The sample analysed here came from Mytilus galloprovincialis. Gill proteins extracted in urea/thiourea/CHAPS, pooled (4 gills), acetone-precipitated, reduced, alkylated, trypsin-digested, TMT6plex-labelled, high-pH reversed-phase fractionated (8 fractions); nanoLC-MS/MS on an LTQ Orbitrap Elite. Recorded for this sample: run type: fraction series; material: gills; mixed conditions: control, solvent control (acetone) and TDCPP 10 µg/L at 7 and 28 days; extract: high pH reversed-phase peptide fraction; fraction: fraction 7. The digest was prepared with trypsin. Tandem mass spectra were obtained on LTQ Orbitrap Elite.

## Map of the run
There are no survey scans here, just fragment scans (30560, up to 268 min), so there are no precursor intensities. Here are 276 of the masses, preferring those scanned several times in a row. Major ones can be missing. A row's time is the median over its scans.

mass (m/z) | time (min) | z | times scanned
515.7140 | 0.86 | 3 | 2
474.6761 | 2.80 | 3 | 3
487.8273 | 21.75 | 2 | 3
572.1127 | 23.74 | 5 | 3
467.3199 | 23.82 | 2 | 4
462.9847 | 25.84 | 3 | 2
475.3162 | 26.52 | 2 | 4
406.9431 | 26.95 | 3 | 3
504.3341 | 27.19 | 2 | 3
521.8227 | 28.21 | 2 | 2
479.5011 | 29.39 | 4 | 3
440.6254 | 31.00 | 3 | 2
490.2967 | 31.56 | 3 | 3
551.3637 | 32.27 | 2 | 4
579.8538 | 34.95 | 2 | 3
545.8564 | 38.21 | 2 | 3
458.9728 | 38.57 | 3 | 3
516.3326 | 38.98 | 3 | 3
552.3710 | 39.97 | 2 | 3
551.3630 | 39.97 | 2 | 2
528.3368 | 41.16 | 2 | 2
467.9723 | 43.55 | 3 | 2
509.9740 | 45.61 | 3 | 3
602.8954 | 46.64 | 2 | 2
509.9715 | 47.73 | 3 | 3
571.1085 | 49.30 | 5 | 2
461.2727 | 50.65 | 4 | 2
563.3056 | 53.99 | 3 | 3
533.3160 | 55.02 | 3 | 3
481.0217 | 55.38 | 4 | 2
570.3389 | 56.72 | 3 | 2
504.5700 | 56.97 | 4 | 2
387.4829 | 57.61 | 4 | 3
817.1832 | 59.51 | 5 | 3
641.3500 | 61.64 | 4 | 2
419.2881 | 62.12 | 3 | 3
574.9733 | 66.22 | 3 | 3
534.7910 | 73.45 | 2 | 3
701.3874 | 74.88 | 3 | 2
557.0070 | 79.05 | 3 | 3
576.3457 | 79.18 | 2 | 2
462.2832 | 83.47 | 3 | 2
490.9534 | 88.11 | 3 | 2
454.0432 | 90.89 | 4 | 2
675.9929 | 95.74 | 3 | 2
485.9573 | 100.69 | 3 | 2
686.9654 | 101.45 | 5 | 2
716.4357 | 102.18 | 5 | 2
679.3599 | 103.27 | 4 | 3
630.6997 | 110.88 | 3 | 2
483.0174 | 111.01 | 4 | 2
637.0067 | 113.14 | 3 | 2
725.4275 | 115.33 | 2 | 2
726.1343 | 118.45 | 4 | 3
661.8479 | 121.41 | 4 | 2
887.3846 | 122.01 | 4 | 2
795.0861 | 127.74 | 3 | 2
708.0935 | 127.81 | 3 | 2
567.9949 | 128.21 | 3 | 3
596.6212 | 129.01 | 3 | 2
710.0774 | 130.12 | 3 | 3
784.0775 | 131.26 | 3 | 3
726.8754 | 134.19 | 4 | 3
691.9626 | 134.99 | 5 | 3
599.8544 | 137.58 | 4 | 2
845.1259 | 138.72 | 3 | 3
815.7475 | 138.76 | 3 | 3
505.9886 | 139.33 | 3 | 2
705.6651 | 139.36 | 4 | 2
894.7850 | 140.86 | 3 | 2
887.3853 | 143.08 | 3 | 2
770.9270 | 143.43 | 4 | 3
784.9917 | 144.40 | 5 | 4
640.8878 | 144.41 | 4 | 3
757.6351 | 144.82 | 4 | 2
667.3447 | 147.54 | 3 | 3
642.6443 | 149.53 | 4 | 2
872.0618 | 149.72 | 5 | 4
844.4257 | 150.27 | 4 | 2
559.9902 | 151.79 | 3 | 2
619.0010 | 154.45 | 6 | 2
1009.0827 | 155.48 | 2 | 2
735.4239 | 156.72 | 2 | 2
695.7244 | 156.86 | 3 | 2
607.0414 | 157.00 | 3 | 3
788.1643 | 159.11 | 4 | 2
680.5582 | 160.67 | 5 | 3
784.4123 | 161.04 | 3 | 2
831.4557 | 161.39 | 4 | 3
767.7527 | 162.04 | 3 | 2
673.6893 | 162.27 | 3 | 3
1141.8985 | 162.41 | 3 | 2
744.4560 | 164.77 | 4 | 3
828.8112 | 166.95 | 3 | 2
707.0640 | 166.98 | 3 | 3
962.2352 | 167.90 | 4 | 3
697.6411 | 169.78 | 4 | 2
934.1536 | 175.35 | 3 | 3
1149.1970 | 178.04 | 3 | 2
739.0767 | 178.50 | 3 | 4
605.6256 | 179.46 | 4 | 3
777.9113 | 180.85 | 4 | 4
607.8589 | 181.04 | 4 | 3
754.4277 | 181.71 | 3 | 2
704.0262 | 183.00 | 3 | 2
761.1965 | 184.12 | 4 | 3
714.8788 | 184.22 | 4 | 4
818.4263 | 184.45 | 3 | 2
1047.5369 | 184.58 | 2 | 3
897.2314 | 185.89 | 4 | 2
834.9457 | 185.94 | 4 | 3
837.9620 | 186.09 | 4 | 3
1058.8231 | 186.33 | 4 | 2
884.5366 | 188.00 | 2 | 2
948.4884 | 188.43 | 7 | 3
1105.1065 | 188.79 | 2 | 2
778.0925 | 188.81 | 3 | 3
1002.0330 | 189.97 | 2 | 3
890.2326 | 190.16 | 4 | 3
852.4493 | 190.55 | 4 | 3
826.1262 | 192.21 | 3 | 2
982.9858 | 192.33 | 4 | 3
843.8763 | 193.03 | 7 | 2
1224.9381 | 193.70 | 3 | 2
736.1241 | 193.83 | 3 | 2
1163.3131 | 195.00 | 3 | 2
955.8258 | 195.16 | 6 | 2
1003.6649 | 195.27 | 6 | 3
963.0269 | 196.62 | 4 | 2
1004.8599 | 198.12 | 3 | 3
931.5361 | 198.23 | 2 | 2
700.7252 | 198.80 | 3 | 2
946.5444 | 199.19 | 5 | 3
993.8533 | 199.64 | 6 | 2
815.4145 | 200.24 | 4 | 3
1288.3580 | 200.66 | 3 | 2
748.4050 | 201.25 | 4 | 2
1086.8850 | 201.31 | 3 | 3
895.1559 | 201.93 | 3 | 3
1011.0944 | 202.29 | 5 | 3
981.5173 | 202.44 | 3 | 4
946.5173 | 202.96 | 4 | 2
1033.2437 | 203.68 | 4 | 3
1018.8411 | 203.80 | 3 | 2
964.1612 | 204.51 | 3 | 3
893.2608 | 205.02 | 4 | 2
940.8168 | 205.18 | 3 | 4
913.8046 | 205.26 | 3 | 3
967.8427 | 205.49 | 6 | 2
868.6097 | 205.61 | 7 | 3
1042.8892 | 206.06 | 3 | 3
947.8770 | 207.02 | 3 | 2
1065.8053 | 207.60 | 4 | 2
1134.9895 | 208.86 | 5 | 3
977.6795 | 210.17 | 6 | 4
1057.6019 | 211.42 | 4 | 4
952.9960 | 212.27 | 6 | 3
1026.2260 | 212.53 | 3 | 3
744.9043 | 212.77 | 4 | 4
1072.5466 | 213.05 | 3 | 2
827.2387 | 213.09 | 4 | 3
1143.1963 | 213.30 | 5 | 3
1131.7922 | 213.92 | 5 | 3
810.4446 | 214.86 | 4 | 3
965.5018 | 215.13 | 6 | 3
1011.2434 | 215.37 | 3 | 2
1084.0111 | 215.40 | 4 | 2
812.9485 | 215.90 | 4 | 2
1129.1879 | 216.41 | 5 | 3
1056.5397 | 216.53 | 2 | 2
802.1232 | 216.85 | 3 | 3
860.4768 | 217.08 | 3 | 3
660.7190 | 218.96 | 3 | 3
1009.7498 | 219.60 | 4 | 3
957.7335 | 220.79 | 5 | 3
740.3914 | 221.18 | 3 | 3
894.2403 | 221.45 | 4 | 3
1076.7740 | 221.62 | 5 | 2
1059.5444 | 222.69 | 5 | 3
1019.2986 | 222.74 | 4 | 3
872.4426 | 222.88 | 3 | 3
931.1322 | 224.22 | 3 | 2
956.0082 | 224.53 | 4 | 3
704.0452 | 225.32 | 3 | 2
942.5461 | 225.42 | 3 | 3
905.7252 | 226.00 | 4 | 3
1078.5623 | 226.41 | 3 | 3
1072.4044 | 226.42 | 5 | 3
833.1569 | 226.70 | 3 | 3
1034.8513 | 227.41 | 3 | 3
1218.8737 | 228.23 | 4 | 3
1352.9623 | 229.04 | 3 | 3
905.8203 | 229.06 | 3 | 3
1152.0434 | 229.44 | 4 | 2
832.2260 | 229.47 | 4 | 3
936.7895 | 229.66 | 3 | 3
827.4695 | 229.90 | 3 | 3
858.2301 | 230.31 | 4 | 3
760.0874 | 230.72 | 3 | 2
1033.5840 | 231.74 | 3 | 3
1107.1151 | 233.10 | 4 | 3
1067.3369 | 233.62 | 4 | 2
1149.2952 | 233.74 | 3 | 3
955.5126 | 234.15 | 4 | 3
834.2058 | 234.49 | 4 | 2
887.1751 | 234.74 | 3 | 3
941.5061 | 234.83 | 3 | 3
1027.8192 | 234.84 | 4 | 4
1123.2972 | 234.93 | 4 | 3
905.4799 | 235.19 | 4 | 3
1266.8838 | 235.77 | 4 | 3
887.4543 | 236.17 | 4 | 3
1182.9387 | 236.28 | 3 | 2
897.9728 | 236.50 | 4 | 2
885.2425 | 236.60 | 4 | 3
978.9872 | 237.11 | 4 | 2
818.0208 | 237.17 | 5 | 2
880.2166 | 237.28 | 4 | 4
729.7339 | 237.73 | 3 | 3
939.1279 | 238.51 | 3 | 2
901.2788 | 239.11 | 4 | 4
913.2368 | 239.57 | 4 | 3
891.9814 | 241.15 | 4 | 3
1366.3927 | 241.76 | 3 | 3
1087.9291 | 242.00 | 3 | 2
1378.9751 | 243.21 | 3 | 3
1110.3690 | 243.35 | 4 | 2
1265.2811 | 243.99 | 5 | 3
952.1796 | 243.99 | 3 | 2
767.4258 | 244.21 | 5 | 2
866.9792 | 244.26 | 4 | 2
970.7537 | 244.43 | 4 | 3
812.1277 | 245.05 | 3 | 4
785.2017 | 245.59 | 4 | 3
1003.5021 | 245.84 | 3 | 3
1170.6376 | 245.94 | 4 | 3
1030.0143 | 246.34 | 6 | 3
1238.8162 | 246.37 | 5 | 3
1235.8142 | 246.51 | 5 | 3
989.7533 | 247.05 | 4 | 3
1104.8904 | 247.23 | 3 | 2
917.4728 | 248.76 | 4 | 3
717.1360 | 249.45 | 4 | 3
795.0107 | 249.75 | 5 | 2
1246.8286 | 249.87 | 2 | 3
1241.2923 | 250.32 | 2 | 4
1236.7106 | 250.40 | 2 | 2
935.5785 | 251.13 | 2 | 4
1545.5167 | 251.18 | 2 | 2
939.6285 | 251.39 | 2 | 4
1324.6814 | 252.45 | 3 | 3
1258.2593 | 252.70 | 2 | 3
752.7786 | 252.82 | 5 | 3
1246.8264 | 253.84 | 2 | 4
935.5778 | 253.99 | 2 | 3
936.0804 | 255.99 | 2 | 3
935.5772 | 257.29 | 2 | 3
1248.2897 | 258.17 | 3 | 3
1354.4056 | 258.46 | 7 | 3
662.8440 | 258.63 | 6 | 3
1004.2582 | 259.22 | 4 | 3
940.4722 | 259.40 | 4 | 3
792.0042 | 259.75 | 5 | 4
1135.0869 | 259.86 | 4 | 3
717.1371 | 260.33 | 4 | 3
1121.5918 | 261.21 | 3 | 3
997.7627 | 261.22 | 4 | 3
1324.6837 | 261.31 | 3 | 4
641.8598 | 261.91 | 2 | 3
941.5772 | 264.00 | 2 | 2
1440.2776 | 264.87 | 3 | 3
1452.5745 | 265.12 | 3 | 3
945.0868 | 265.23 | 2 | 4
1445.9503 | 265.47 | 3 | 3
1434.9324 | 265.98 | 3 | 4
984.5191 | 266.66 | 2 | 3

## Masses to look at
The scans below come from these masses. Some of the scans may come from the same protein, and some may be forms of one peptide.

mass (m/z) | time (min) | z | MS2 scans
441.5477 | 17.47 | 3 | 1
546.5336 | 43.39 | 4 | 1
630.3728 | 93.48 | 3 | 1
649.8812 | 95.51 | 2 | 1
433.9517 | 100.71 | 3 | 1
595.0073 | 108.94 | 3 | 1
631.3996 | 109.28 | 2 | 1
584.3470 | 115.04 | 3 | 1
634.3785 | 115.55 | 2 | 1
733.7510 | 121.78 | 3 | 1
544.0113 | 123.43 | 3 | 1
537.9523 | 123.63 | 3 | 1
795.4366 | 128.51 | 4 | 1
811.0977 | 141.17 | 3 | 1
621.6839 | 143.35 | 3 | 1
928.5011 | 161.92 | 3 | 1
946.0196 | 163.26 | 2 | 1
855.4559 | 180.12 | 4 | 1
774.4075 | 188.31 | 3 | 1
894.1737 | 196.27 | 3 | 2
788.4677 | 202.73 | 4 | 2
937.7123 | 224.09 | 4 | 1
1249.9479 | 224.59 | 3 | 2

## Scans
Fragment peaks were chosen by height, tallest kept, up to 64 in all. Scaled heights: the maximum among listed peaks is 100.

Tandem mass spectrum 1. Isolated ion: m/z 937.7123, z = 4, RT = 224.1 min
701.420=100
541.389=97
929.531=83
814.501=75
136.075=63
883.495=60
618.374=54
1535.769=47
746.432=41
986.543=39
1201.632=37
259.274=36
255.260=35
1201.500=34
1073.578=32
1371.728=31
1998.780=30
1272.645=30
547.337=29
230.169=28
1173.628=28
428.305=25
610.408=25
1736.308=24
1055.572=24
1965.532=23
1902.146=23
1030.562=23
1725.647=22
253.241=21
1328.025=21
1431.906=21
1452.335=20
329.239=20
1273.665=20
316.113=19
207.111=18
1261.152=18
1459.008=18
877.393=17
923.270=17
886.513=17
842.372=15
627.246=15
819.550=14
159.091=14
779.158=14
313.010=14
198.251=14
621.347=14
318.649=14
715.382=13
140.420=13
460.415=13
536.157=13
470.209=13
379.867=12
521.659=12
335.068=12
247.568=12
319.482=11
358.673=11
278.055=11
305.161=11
Best match: (tmt)-VVIC(cam)LDGSQYAEDAYNWYVQNFHQAGNK(tmt), 99%
Fragment ions:
ion	m/z
y3+	547.337
y4+	618.374
y5+	746.432
y6+	883.495
y7+	1030.562
y9+	1272.645
y10+	1371.728
b1+	329.239
b2+	428.305
b3+	541.389
b4+	701.420
b5+	814.501
b6+	929.531
b7+	986.543
b8+	1073.578
b9+	1201.632
b8-H2O+	1055.572
AED internal	316.113
Imm-Y	136.075
Imm-W	159.091
tag ion	230.169

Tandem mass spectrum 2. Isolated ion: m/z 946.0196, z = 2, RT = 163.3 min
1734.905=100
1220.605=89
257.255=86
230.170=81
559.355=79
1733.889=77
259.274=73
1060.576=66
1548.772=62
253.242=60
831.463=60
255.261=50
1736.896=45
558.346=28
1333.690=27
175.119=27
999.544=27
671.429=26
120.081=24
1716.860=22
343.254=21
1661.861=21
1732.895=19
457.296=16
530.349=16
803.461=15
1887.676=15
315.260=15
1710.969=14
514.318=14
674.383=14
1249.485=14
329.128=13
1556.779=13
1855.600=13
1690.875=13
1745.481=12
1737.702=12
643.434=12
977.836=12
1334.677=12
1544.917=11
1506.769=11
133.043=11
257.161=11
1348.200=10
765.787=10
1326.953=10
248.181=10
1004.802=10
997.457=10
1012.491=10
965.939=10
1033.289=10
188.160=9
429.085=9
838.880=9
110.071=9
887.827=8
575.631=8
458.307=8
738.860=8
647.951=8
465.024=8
Best match: (tmt)-INTIC(cam)PAFADTALVR, 99%
Fragment ions:
ion	m/z
y1+	175.119
y4+	458.307
y5+	559.355
y6+	674.383
y10+	1060.576
y11+	1220.605
y12+	1333.690
y14+	1548.772
b1+	343.254
b2+	457.296
b3+	558.346
b4+	671.429
b5+	831.463
b7+	999.544
y2-NH3+	257.161
a1+	315.260
a3+	530.349
a4+	643.434
a5+	803.461
C(cam)PA internal	329.128
Imm-F	120.081
Imm-C(cam)	133.043
tag ion	230.170

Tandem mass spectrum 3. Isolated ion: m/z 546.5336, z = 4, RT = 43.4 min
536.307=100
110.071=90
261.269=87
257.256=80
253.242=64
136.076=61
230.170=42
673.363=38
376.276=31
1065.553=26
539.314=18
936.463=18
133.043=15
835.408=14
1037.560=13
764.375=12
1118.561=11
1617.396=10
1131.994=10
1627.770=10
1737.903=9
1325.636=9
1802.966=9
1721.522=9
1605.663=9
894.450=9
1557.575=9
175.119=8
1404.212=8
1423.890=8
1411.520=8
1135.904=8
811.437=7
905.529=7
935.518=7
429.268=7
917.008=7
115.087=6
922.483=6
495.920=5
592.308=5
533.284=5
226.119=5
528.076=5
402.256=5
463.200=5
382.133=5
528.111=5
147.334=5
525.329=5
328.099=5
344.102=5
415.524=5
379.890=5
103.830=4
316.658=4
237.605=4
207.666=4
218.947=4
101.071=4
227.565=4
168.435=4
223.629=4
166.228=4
Best match: (tmt)-K(tmt)C(cam)SAC(cam)PQGYHC(cam)K(tmt), 90%
Fragment ions:
ion	m/z
y1+	376.276
y2+	536.307
y3+	673.363
y7+	1118.561
b4+	905.529
b5+	1065.553
b5++	533.284
a5+	1037.560
Imm-Q	101.071
Imm-H	110.071
Imm-C(cam)	133.043
Imm-Y	136.076
tag ion	230.170

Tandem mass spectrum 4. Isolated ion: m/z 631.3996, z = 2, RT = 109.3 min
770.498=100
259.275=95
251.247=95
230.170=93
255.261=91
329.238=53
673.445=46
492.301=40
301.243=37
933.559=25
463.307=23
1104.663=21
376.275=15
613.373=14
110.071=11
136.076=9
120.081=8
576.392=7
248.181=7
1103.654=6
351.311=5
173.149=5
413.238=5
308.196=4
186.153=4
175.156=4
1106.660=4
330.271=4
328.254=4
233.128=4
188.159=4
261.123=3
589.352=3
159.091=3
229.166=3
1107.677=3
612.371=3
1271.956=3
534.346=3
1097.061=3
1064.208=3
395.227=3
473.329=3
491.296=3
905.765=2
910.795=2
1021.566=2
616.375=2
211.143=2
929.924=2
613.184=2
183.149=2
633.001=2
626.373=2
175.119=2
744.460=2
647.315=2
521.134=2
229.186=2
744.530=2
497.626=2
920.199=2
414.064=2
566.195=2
Best match: (tmt)-VYPPLSK(tmt), 99%
Fragment ions:
ion	m/z
y1+	376.275
y2+	463.307
y3+	576.392
y4+	673.445
y5+	770.498
y6+	933.559
b1+	329.238
b2+	492.301
b3+	589.352
a1+	301.243
PPL internal	308.196
PPLS internal	395.227
Imm-Y	136.076
tag ion	230.170

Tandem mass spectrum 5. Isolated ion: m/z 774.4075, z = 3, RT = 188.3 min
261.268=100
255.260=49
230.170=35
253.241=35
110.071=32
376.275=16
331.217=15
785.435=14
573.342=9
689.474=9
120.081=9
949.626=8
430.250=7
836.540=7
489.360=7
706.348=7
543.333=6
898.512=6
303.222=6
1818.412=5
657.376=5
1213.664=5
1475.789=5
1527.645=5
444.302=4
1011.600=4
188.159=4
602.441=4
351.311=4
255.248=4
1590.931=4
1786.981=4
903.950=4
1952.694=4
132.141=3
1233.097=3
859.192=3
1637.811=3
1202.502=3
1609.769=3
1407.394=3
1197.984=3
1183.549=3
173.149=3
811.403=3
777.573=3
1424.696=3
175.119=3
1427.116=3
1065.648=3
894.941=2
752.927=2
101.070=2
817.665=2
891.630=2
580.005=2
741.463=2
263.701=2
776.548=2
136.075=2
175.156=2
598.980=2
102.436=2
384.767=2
Best match: (tmt)-EALNQLLQTNNFPEFTGR, 90%
Fragment ions:
ion	m/z
y1+	175.119
y6+	706.348
b2+	430.250
b3+	543.333
b4+	657.376
b5+	785.435
b6+	898.512
b7+	1011.600
a1+	331.217
Imm-Q	101.070
Imm-F	120.081
tag ion	230.170

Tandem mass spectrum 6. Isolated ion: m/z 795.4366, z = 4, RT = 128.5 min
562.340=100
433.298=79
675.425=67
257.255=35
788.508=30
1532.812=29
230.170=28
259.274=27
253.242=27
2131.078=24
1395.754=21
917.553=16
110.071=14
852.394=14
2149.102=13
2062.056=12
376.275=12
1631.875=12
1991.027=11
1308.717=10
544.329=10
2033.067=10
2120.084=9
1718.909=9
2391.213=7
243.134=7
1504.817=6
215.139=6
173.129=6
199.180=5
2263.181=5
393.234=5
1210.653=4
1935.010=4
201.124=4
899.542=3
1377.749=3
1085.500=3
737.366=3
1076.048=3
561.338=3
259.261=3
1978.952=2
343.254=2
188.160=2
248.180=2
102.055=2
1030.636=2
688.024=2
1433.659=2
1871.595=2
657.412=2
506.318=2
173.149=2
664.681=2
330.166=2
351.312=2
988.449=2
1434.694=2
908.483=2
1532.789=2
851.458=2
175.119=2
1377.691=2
Best match: (tmt)-YNTEDK(tmt)VSHVSTGGGASLELLEGK(tmt), 99%
Fragment ions:
ion	m/z
y1+	376.275
y2+	433.298
y3+	562.340
y4+	675.425
y5+	788.508
y6+	917.553
y7+	1030.636
b1+	393.234
b4+	737.366
b5+	852.394
b7+	1308.717
b8+	1395.754
b9+	1532.812
b10+	1631.875
b11+	1718.909
b15+	1991.027
b16+	2062.056
b16+++	688.024
b17+	2149.102
b19+	2391.213
y3-H2O+	544.329
y4-H2O+	657.412
y6-H2O+	899.542
b8-H2O+	1377.749
b17-H2O+	2131.078
a9+	1504.817
SL-CO internal	173.129
SL internal	201.124
LE-CO internal	215.139
LE internal	243.134
SLE internal	330.166
Imm-E	102.055
Imm-H	110.071
tag ion	230.170

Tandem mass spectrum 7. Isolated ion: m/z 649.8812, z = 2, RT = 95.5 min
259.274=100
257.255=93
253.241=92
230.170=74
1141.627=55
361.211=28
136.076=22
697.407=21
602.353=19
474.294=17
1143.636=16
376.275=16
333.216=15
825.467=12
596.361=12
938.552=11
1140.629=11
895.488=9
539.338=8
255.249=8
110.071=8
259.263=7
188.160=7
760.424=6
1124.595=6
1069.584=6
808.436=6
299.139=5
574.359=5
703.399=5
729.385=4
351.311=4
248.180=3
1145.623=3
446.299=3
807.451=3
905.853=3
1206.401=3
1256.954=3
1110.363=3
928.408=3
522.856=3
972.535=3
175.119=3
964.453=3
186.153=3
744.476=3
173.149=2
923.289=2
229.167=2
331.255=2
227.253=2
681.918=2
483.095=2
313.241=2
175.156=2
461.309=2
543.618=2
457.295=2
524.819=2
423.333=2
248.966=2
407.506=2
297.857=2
Best match: (tmt)-MLQTGYK(tmt), 99%
Fragment ions:
ion	m/z
y1+	376.275
y2+	539.338
y3+	596.361
y4+	697.407
y5+	825.467
y6+	938.552
b1+	361.211
b2+	474.294
b3+	602.353
b4+	703.399
b5+	760.424
y5-H2O+	807.451
y5-NH3+	808.436
a1+	333.216
a2+	446.299
a3+	574.359
Imm-Y	136.076
tag ion	230.170

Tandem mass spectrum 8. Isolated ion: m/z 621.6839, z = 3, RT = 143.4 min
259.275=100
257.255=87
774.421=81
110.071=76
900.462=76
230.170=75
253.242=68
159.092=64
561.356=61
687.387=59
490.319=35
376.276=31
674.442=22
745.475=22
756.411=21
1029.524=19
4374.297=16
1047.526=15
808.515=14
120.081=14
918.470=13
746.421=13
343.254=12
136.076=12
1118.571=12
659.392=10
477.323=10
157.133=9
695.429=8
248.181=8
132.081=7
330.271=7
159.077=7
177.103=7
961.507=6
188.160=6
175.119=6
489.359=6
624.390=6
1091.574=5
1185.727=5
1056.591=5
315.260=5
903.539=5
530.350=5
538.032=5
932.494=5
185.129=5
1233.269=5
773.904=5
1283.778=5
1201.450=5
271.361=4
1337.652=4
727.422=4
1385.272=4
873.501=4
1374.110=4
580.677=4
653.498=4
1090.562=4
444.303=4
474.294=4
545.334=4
Best match: (tmt)-ITGGESWSAALANK(tmt), 99%
Fragment ions:
ion	m/z
y1+	376.276
y2+	490.319
y3+	561.356
y4+	674.442
y5+	745.475
y7+	903.539
b1+	343.254
b2+	444.303
b5+	687.387
b6+	774.421
b8+	1047.526
b9+	1118.571
b6-H2O+	756.411
b8-H2O+	1029.524
a1+	315.260
a5+	659.392
a6+	746.421
Imm-W	159.092
tag ion	230.170

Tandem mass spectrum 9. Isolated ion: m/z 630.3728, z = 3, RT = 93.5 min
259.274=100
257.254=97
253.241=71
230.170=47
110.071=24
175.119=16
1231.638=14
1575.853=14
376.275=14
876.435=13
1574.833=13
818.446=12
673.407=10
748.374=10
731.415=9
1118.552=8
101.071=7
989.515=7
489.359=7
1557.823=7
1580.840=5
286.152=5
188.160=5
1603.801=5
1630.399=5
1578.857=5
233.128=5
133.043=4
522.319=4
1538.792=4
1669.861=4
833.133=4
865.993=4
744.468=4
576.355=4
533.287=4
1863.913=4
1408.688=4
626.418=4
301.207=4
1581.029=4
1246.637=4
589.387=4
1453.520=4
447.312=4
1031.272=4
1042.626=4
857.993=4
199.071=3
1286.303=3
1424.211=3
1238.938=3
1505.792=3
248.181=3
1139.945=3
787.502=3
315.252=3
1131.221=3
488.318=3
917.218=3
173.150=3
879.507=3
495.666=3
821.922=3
Best match: (tmt)-AK(tmt)LEIQSQMVQR, 90%
Fragment ions:
ion	m/z
y1+	175.119
y4+	533.287
y6+	748.374
y7+	876.435
y8+	989.515
y9+	1118.552
y10+	1231.638
b1+	301.207
b11++	857.993
y2-NH3+	286.152
Imm-Q	101.071
tag ion	230.170

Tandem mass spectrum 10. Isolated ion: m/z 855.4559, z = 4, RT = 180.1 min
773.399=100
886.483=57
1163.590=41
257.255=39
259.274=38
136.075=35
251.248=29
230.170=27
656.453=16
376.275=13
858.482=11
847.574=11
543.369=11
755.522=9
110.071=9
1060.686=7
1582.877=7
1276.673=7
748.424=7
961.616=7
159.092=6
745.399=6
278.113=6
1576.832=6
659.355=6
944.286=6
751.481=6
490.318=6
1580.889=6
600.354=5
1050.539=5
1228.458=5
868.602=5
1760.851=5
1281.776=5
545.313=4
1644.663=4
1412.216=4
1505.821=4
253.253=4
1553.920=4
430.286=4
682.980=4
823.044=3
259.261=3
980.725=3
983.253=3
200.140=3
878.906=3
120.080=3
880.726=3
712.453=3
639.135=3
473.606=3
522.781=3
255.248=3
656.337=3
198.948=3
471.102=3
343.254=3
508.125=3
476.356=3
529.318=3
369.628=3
Best match: (tmt)-ISN(deam)GGNIYNIVYNWGNEGYNVNK(tmt)K(tmt), 98%
Fragment ions:
ion	m/z
y1+	376.275
y3+	847.574
y5+	1060.686
y10+	1580.889
b1+	343.254
b2+	430.286
b3+	545.313
b5+	659.355
b6+	773.399
b7+	886.483
b9+	1163.590
b10+	1276.673
a6+	745.399
a7+	858.482
YN internal	278.113
Imm-Y	136.075
Imm-W	159.092
tag ion	230.170

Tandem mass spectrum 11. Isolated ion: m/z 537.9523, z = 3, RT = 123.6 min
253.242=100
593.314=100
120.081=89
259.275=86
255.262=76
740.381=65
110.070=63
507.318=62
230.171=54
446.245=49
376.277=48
Best match: (tmt)-SEFFMPHMK(tmt), 99%
Fragment ions:
ion	m/z
y1+	376.277
y2+	507.318
b2+	446.245
b3+	593.314
b4+	740.381
Imm-H	110.070
Imm-F	120.081
tag ion	230.171

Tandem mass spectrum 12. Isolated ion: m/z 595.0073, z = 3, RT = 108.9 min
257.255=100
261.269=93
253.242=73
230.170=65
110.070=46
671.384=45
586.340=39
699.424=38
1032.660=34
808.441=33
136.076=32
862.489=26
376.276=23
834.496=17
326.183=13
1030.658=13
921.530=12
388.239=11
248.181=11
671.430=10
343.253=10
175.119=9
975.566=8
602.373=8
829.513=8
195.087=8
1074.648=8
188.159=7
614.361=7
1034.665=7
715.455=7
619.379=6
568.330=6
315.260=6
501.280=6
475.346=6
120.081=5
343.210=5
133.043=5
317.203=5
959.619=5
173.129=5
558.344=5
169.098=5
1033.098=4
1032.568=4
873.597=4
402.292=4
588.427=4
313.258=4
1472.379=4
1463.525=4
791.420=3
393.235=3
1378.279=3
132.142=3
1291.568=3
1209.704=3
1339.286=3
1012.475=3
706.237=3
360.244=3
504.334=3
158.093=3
Best match: (tmt)-GTPTLYIHGLSAPAR, 99%
Fragment ions:
ion	m/z
y1+	175.119
y3+	343.210
y5+	501.280
y6+	614.361
y7+	671.384
y8+	808.441
y9+	921.530
b2+	388.239
b4+	586.340
b5+	699.424
b6+	862.489
b7+	975.566
y1-NH3+	158.093
y3-NH3+	326.183
y8-NH3+	791.420
b4-H2O+	568.330
a2+	360.244
a4+	558.344
a5+	671.430
a6+	834.496
Imm-H	110.070
Imm-Y	136.076
tag ion	230.170

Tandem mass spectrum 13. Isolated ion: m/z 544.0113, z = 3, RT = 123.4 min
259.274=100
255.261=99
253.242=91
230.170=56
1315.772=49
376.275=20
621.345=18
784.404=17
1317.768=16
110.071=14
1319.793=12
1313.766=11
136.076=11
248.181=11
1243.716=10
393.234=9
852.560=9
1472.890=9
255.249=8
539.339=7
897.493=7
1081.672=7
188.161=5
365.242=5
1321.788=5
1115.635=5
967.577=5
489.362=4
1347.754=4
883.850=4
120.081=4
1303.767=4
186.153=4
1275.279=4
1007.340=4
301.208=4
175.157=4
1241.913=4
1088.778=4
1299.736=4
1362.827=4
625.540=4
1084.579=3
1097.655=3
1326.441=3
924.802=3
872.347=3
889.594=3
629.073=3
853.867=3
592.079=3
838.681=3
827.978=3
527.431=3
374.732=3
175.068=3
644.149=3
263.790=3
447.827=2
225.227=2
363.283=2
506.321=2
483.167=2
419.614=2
Best match: (tmt)-YLDYLK(tmt)K(tmt), 90%
Fragment ions:
ion	m/z
y1+	376.275
b1+	393.234
b2+	506.321
b3+	621.345
b4+	784.404
b5+	897.493
a1+	365.242
Imm-Y	136.076
tag ion	230.170

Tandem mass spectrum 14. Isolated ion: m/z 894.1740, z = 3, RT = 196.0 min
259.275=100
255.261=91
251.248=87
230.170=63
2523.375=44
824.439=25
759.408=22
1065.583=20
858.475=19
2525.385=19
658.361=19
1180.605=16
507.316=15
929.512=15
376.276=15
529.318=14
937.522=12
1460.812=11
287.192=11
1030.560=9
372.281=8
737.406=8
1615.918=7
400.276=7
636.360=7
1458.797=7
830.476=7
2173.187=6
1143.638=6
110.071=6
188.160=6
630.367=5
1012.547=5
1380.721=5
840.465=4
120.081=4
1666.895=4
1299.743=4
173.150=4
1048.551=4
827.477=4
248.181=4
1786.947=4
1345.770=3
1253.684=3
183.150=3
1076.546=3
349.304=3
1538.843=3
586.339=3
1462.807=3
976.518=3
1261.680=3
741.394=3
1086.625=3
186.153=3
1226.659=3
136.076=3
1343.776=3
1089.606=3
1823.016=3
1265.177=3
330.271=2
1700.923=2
Best match: (tmt)-GLEETVATLK(tmt)DQLSTEMK(tmt), 99%
Fragment ions:
ion	m/z
y1+	376.276
y2+	507.316
y3+	636.360
y4+	737.406
y5+	824.439
y6+	937.522
y7+	1065.583
y8+	1180.605
b1+	287.192
b2+	400.276
b3+	529.318
b4+	658.361
b5+	759.408
b6+	858.475
b7+	929.512
b8+	1030.560
b9+	1143.638
b11+	1615.918
y7-NH3+	1048.551
b5-H2O+	741.394
b6-H2O+	840.465
b8-H2O+	1012.547
a2+	372.281
a4+	630.367
a6+	830.476
tag ion	230.170

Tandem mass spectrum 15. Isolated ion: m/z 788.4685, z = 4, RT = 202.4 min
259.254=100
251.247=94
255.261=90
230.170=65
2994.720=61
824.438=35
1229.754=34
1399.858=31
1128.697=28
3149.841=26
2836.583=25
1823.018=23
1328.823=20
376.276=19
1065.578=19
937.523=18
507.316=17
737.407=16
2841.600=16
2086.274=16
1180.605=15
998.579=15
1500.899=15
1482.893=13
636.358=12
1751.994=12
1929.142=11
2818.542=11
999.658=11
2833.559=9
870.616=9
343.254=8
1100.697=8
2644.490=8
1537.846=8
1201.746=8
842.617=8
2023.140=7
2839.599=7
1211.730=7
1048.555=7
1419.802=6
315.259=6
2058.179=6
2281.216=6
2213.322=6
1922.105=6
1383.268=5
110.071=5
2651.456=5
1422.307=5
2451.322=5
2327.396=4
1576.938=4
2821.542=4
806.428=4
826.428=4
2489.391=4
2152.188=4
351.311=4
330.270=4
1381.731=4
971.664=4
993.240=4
Compared with scan 14, this peptide measures about 470.34 Da heavier. Recurring here: that scan's y1+, y2+, y3+, y4+, y5+, y6+, y7+ and y8+. Shifted by that mass: scan 14's b2+ to 870.616 (b4+ here), b3+ to 999.658 (b5+ here), b4+ to 1128.697 (b6+ here), b5+ to 1229.754 (b7+ here), b6+ to 1328.823 (b8+ here).
Best match: (tmt)-IK(tmt)GLEETVATLK(tmt)DQLSTEMK(tmt), 99%
Fragment ions:
ion	m/z
y1+	376.276
y2+	507.316
y3+	636.358
y4+	737.407
y5+	824.438
y6+	937.523
y7+	1065.578
y8+	1180.605
y9+	1537.846
y11+	1751.994
y12+	1823.018
y13+	1922.105
y14+	2023.140
y15+	2152.188
y16+	2281.216
y18+	2451.322
b1+	343.254
b4+	870.616
b5+	999.658
b6+	1128.697
b7+	1229.754
b8+	1328.823
b9+	1399.858
b10+	1500.899
b13+	2086.274
b15+	2327.396
b18+	2644.490
y5-H2O+	806.428
y7-NH3+	1048.555
b7-H2O+	1211.730
b10-H2O+	1482.893
a1+	315.259
a4+	842.617
a5+	971.664
a7+	1201.746
tag ion	230.170

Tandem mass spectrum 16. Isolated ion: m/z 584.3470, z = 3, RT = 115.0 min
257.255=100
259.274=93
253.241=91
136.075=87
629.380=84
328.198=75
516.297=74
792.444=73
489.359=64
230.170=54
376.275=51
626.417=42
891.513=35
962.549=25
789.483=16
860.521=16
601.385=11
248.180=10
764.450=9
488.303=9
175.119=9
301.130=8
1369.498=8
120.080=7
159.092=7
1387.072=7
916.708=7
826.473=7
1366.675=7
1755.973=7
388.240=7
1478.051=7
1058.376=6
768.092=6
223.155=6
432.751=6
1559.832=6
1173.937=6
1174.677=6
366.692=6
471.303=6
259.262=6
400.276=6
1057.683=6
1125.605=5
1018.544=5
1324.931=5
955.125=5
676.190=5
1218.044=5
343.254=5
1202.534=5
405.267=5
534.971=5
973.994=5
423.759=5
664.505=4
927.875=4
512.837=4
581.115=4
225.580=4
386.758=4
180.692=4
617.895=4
Best match: (tmt)-SAQLYVAYHLK(tmt), 99%
Fragment ions:
ion	m/z
y1+	376.275
y2+	489.359
y3+	626.417
y4+	789.483
y5+	860.521
b2+	388.240
b3+	516.297
b4+	629.380
b5+	792.444
b6+	891.513
b7+	962.549
b8+	1125.605
a3+	488.303
a4+	601.385
a5+	764.450
YH internal	301.130
Imm-Y	136.075
tag ion	230.170

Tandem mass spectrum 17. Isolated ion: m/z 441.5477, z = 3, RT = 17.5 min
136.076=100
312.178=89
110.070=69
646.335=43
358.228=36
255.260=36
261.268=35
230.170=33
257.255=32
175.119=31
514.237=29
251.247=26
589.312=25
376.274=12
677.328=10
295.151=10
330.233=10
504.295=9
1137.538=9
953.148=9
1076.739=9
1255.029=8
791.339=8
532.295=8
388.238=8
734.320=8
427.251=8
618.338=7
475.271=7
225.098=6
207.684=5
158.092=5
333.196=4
Best match: (tmt)-QSSGGYSDHR, 99%
Fragment ions:
ion	m/z
y1+	175.119
y2+	312.178
y4+	514.237
y6+	734.320
y7+	791.339
b1+	358.228
b3+	532.295
b4+	589.312
b5+	646.335
y1-NH3+	158.092
y2-NH3+	295.151
b2-H2O+	427.251
a1+	330.233
a3+	504.295
a5+	618.338
Imm-H	110.070
Imm-Y	136.076
tag ion	230.170

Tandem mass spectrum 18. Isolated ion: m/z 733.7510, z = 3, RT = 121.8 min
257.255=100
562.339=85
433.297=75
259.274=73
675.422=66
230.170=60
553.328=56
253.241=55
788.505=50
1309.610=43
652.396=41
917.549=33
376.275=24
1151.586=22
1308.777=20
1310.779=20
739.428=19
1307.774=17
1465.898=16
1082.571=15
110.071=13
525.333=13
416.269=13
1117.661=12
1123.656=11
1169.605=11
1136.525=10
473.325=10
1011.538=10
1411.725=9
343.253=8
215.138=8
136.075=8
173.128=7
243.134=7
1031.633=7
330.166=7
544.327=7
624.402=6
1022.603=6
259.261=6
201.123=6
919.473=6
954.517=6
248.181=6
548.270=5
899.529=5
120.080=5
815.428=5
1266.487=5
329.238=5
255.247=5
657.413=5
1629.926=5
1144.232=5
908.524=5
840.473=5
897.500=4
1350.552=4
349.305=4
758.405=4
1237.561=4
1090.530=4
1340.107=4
Compared with scan 6, the neutral mass is about 979.49 Da lighter. Shared peaks include scan 6's y1+, y2+, y3+, y4+, y5+ and y6+. Shifted by that mass: that scan's b7+ to 329.238 (b1+ here), b8+ to 416.269 (b2+ here), b9+ to 553.328 (b3+ here), b10+ to 652.396 (b4+ here), b11+ to 739.428 (b5+ here).
Best match: (tmt)-VSHVSTGGGASLELLEGK(tmt), 99%
Fragment ions:
ion	m/z
y1+	376.275
y2+	433.297
y3+	562.339
y4+	675.422
y5+	788.505
y6+	917.549
y8+	1117.661
b1+	329.238
b2+	416.269
b3+	553.328
b4+	652.396
b5+	739.428
b6+	840.473
b7+	897.500
b8+	954.517
b9+	1011.538
b10+	1082.571
b11+	1169.605
b13+	1411.725
y3-H2O+	544.327
y4-H2O+	657.413
y6-H2O+	899.529
a3+	525.333
a4+	624.402
SL-CO internal	173.128
SL internal	201.123
LE-CO internal	215.138
LE internal	243.134
SLE internal	330.166
Imm-H	110.071
tag ion	230.170

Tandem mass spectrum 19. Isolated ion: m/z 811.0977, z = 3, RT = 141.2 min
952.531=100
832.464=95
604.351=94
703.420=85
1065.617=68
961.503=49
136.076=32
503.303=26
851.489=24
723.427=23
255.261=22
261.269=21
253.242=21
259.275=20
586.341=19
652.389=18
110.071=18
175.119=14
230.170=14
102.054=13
Best match: (tmt)-SSVTVEEQNYLTQAHNLLR, 99%
Fragment ions:
ion	m/z
y1+	175.119
y5+	652.389
y6+	723.427
y7+	851.489
y8+	952.531
y9+	1065.617
b3+	503.303
b4+	604.351
b5+	703.420
b6+	832.464
b7+	961.503
b4-H2O+	586.341
Imm-E	102.054
Imm-H	110.071
Imm-Y	136.076
tag ion	230.170

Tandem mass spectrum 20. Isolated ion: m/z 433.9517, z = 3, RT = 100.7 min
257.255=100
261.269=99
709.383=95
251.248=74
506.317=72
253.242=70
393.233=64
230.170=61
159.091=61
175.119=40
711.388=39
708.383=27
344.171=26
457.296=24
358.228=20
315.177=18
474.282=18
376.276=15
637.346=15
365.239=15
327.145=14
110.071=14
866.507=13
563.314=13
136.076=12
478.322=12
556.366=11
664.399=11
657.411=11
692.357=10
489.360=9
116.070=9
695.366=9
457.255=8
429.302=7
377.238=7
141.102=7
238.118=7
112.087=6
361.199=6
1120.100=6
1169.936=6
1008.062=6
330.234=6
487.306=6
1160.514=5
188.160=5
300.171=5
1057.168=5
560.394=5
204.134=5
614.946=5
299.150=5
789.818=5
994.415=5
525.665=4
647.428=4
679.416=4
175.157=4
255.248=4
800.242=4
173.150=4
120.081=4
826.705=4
Best match: (tmt)-QVVPSALK(tmt), 90%
Fragment ions:
ion	m/z
y1+	376.276
y2+	489.360
y3+	560.394
y4+	647.428
b1+	358.228
b2+	457.296
b3+	556.366
a1+	330.234
a2+	429.302
tag ion	230.170

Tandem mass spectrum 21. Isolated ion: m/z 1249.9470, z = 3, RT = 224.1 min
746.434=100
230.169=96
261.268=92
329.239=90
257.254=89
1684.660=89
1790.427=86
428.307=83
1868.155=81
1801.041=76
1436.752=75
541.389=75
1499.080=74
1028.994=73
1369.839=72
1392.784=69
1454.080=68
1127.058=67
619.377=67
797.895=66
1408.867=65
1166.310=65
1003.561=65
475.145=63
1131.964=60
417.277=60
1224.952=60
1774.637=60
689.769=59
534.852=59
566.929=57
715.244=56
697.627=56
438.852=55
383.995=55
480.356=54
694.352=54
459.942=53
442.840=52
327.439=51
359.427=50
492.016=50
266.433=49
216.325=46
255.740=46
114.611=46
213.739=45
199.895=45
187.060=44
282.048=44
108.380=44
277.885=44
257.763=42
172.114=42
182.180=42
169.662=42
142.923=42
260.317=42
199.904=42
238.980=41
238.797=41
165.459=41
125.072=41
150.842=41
Same neutral mass as scan 1, at another charge and at about the same time. The peaks in common include that scan's b1+, b2+, b3+ and y5+.
Best match: (tmt)-VVIC(cam)LDGSQYAEDAYNWYVQNFHQAGNK(tmt), 60%
Fragment ions:
ion	m/z
y5+	746.434
b1+	329.239
b2+	428.307
b3+	541.389
tag ion	230.169

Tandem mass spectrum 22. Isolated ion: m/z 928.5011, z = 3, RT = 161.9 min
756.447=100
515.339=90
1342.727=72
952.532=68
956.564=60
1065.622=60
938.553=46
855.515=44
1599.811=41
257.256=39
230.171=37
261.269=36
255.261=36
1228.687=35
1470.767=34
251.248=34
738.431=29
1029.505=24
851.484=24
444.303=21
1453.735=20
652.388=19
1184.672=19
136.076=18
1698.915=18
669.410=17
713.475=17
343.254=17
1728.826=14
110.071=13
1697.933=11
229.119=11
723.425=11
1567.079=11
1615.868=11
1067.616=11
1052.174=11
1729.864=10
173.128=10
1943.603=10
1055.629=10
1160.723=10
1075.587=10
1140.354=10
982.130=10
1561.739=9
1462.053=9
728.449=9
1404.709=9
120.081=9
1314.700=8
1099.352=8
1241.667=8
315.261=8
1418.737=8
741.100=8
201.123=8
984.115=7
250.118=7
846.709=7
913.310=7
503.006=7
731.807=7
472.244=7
Best match: (tmt)-ITAPGSVTVEEQNYLTQAHNLLR, 99%
Fragment ions:
ion	m/z
y5+	652.388
y6+	723.425
y7+	851.484
y8+	952.532
y9+	1065.622
y10+	1228.687
y11+	1342.727
y12+	1470.767
y13+	1599.811
b1+	343.254
b2+	444.303
b3+	515.339
b5+	669.410
b6+	756.447
b7+	855.515
b8+	956.564
b9+	1055.629
b10+	1184.672
y12-NH3+	1453.735
b6-H2O+	738.431
b8-H2O+	938.553
a1+	315.261
a6+	728.449
VT-CO internal	173.128
VT internal	201.123
VE internal	229.119
Imm-H	110.071
Imm-Y	136.076
tag ion	230.171

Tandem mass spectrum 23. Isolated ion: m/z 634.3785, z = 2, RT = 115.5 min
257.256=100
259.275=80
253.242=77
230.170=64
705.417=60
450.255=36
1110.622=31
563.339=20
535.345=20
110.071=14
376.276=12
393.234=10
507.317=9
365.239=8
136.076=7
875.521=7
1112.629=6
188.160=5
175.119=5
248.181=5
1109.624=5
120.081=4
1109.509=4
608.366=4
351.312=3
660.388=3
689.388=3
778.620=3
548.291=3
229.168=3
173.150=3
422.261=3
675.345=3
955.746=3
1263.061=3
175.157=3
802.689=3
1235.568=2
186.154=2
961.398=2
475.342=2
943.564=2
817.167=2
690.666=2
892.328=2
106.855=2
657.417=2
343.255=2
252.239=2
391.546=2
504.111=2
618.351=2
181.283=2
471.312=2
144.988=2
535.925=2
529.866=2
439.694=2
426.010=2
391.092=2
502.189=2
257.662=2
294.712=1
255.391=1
Best match: (tmt)-YGIPTMK(tmt), 99%
Fragment ions:
ion	m/z
y1+	376.276
y2+	507.317
y3+	608.366
y4+	705.417
y6+	875.521
b1+	393.234
b2+	450.255
b3+	563.339
b4+	660.388
a1+	365.239
a2+	422.261
a3+	535.345
Imm-Y	136.076
tag ion	230.170

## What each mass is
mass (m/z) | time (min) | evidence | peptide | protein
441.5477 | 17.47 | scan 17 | (tmt)-QSSGGYSDHR | Prominin 1 (A0A8B6E6V6)
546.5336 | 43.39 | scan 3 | (tmt)-K(tmt)C(cam)SAC(cam)PQGYHC(cam)K(tmt) | SCP domain-containing protein (A0A8B6ETA0)
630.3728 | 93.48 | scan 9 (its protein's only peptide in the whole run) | (tmt)-AK(tmt)LEIQSQMVQR | Tyrosine-protein kinase (A0A8B6GCL8) (rests on one peptide)
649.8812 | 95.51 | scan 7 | (tmt)-MLQTGYK(tmt) | Adenylate/nucleoside-diphosphate kinase (A0A8B6FU46)
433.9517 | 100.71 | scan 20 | (tmt)-QVVPSALK(tmt) | Large ribosomal subunit protein uL13 (A0A8B6G7J5)
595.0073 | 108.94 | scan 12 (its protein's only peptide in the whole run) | (tmt)-GTPTLYIHGLSAPAR | Glutathione S-transferase (A0A8B6H6E0) (rests on one peptide)
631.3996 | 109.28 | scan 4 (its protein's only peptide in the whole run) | (tmt)-VYPPLSK(tmt) | Malic enzyme (A0A8B6DXM7) (rests on one peptide)
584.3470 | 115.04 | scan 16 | (tmt)-SAQLYVAYHLK(tmt) | Adenylate/nucleoside-diphosphate kinase (A0A8B6FU46)
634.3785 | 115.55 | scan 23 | (tmt)-YGIPTMK(tmt) | Glutamate synthase (NADPH/NADH) (A0A8B6CAD4)
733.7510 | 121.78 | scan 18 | (tmt)-VSHVSTGGGASLELLEGK(tmt) | Phosphoglycerate kinase (A0A8B6G107)
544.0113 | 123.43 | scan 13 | (tmt)-YLDYLK(tmt)K(tmt) | Large ribosomal subunit protein uL13 (A0A8B6G7J5)
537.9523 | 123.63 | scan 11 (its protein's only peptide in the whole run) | (tmt)-SEFFMPHMK(tmt) | Guanine nucleotide exchange factor MSS4 (A0A8B6DZV8) (rests on one peptide)
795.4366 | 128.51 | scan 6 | (tmt)-YNTEDK(tmt)VSHVSTGGGASLELLEGK(tmt) | Phosphoglycerate kinase (A0A8B6G107)
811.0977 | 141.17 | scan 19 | (tmt)-SSVTVEEQNYLTQAHNLLR | a variant or close relative of SCP domain-containing protein (A0A8B6ETA0)
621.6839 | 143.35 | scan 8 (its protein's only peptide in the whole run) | (tmt)-ITGGESWSAALANK(tmt) | SEA domain-containing protein (A0A8B6EPR1) (rests on one peptide)
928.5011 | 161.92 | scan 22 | (tmt)-ITAPGSVTVEEQNYLTQAHNLLR | SCP domain-containing protein (A0A8B6ETA0)
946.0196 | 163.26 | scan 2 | (tmt)-INTIC(cam)PAFADTALVR | 15-hydroxyprostaglandin dehydrogenase [NAD(+)] (A0A8B6E0Z9)
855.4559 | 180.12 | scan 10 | (tmt)-ISN(deam)GGNIYNIVYNWGNEGYNVNK(tmt)K(tmt) | SCP domain-containing protein (A0A8B6ETA0)
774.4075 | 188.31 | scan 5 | (tmt)-EALNQLLQTNNFPEFTGR | Glutamate synthase (NADPH/NADH) (A0A8B6CAD4)
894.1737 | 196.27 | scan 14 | (tmt)-GLEETVATLK(tmt)DQLSTEMK(tmt) | Rootletin (A0A8B6DSH5)
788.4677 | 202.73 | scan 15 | (tmt)-IK(tmt)GLEETVATLK(tmt)DQLSTEMK(tmt) | Rootletin (A0A8B6DSH5)
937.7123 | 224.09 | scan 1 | (tmt)-VVIC(cam)LDGSQYAEDAYNWYVQNFHQAGNK(tmt) | UspA domain-containing protein (A0A8B6GM25)
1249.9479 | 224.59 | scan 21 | (tmt)-VVIC(cam)LDGSQYAEDAYNWYVQNFHQAGNK(tmt) (uncertain) | UspA domain-containing protein (A0A8B6GM25), if the peptide is right

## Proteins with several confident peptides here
- Scans 3, 10, 19 and 22: 4 peptides of SCP domain-containing protein (MGAL_10B089594, A0A8B6ETA0) or of its close relatives.
- Scans 5 and 23: 2 peptides of Glutamate synthase (NADPH/NADH) (MGAL_10B036620, A0A8B6CAD4). These scans cover residues 332-349 and 438-444 of its 749 residues.
- Scans 6 and 18: 2 peptides of Phosphoglycerate kinase (MGAL_10B030257, A0A8B6G107). These scans cover residues 347-370 of its 381 residues.
- Scans 7 and 16: 2 peptides of Adenylate/nucleoside-diphosphate kinase (MGAL_10B006334, A0A8B6FU46). These scans cover residues 798-804 and 1292-1302 of its 1372 residues.
- Scans 13 and 20: 2 peptides of Large ribosomal subunit protein uL13 (MGAL_10B071448, A0A8B6G7J5). These scans cover residues 55-61 and 119-126 of its 203 residues.
- Scans 14 and 15: 2 peptides of Rootletin (MGAL_10B045041, A0A8B6DSH5). These scans cover residues 82-101 of its 201 residues.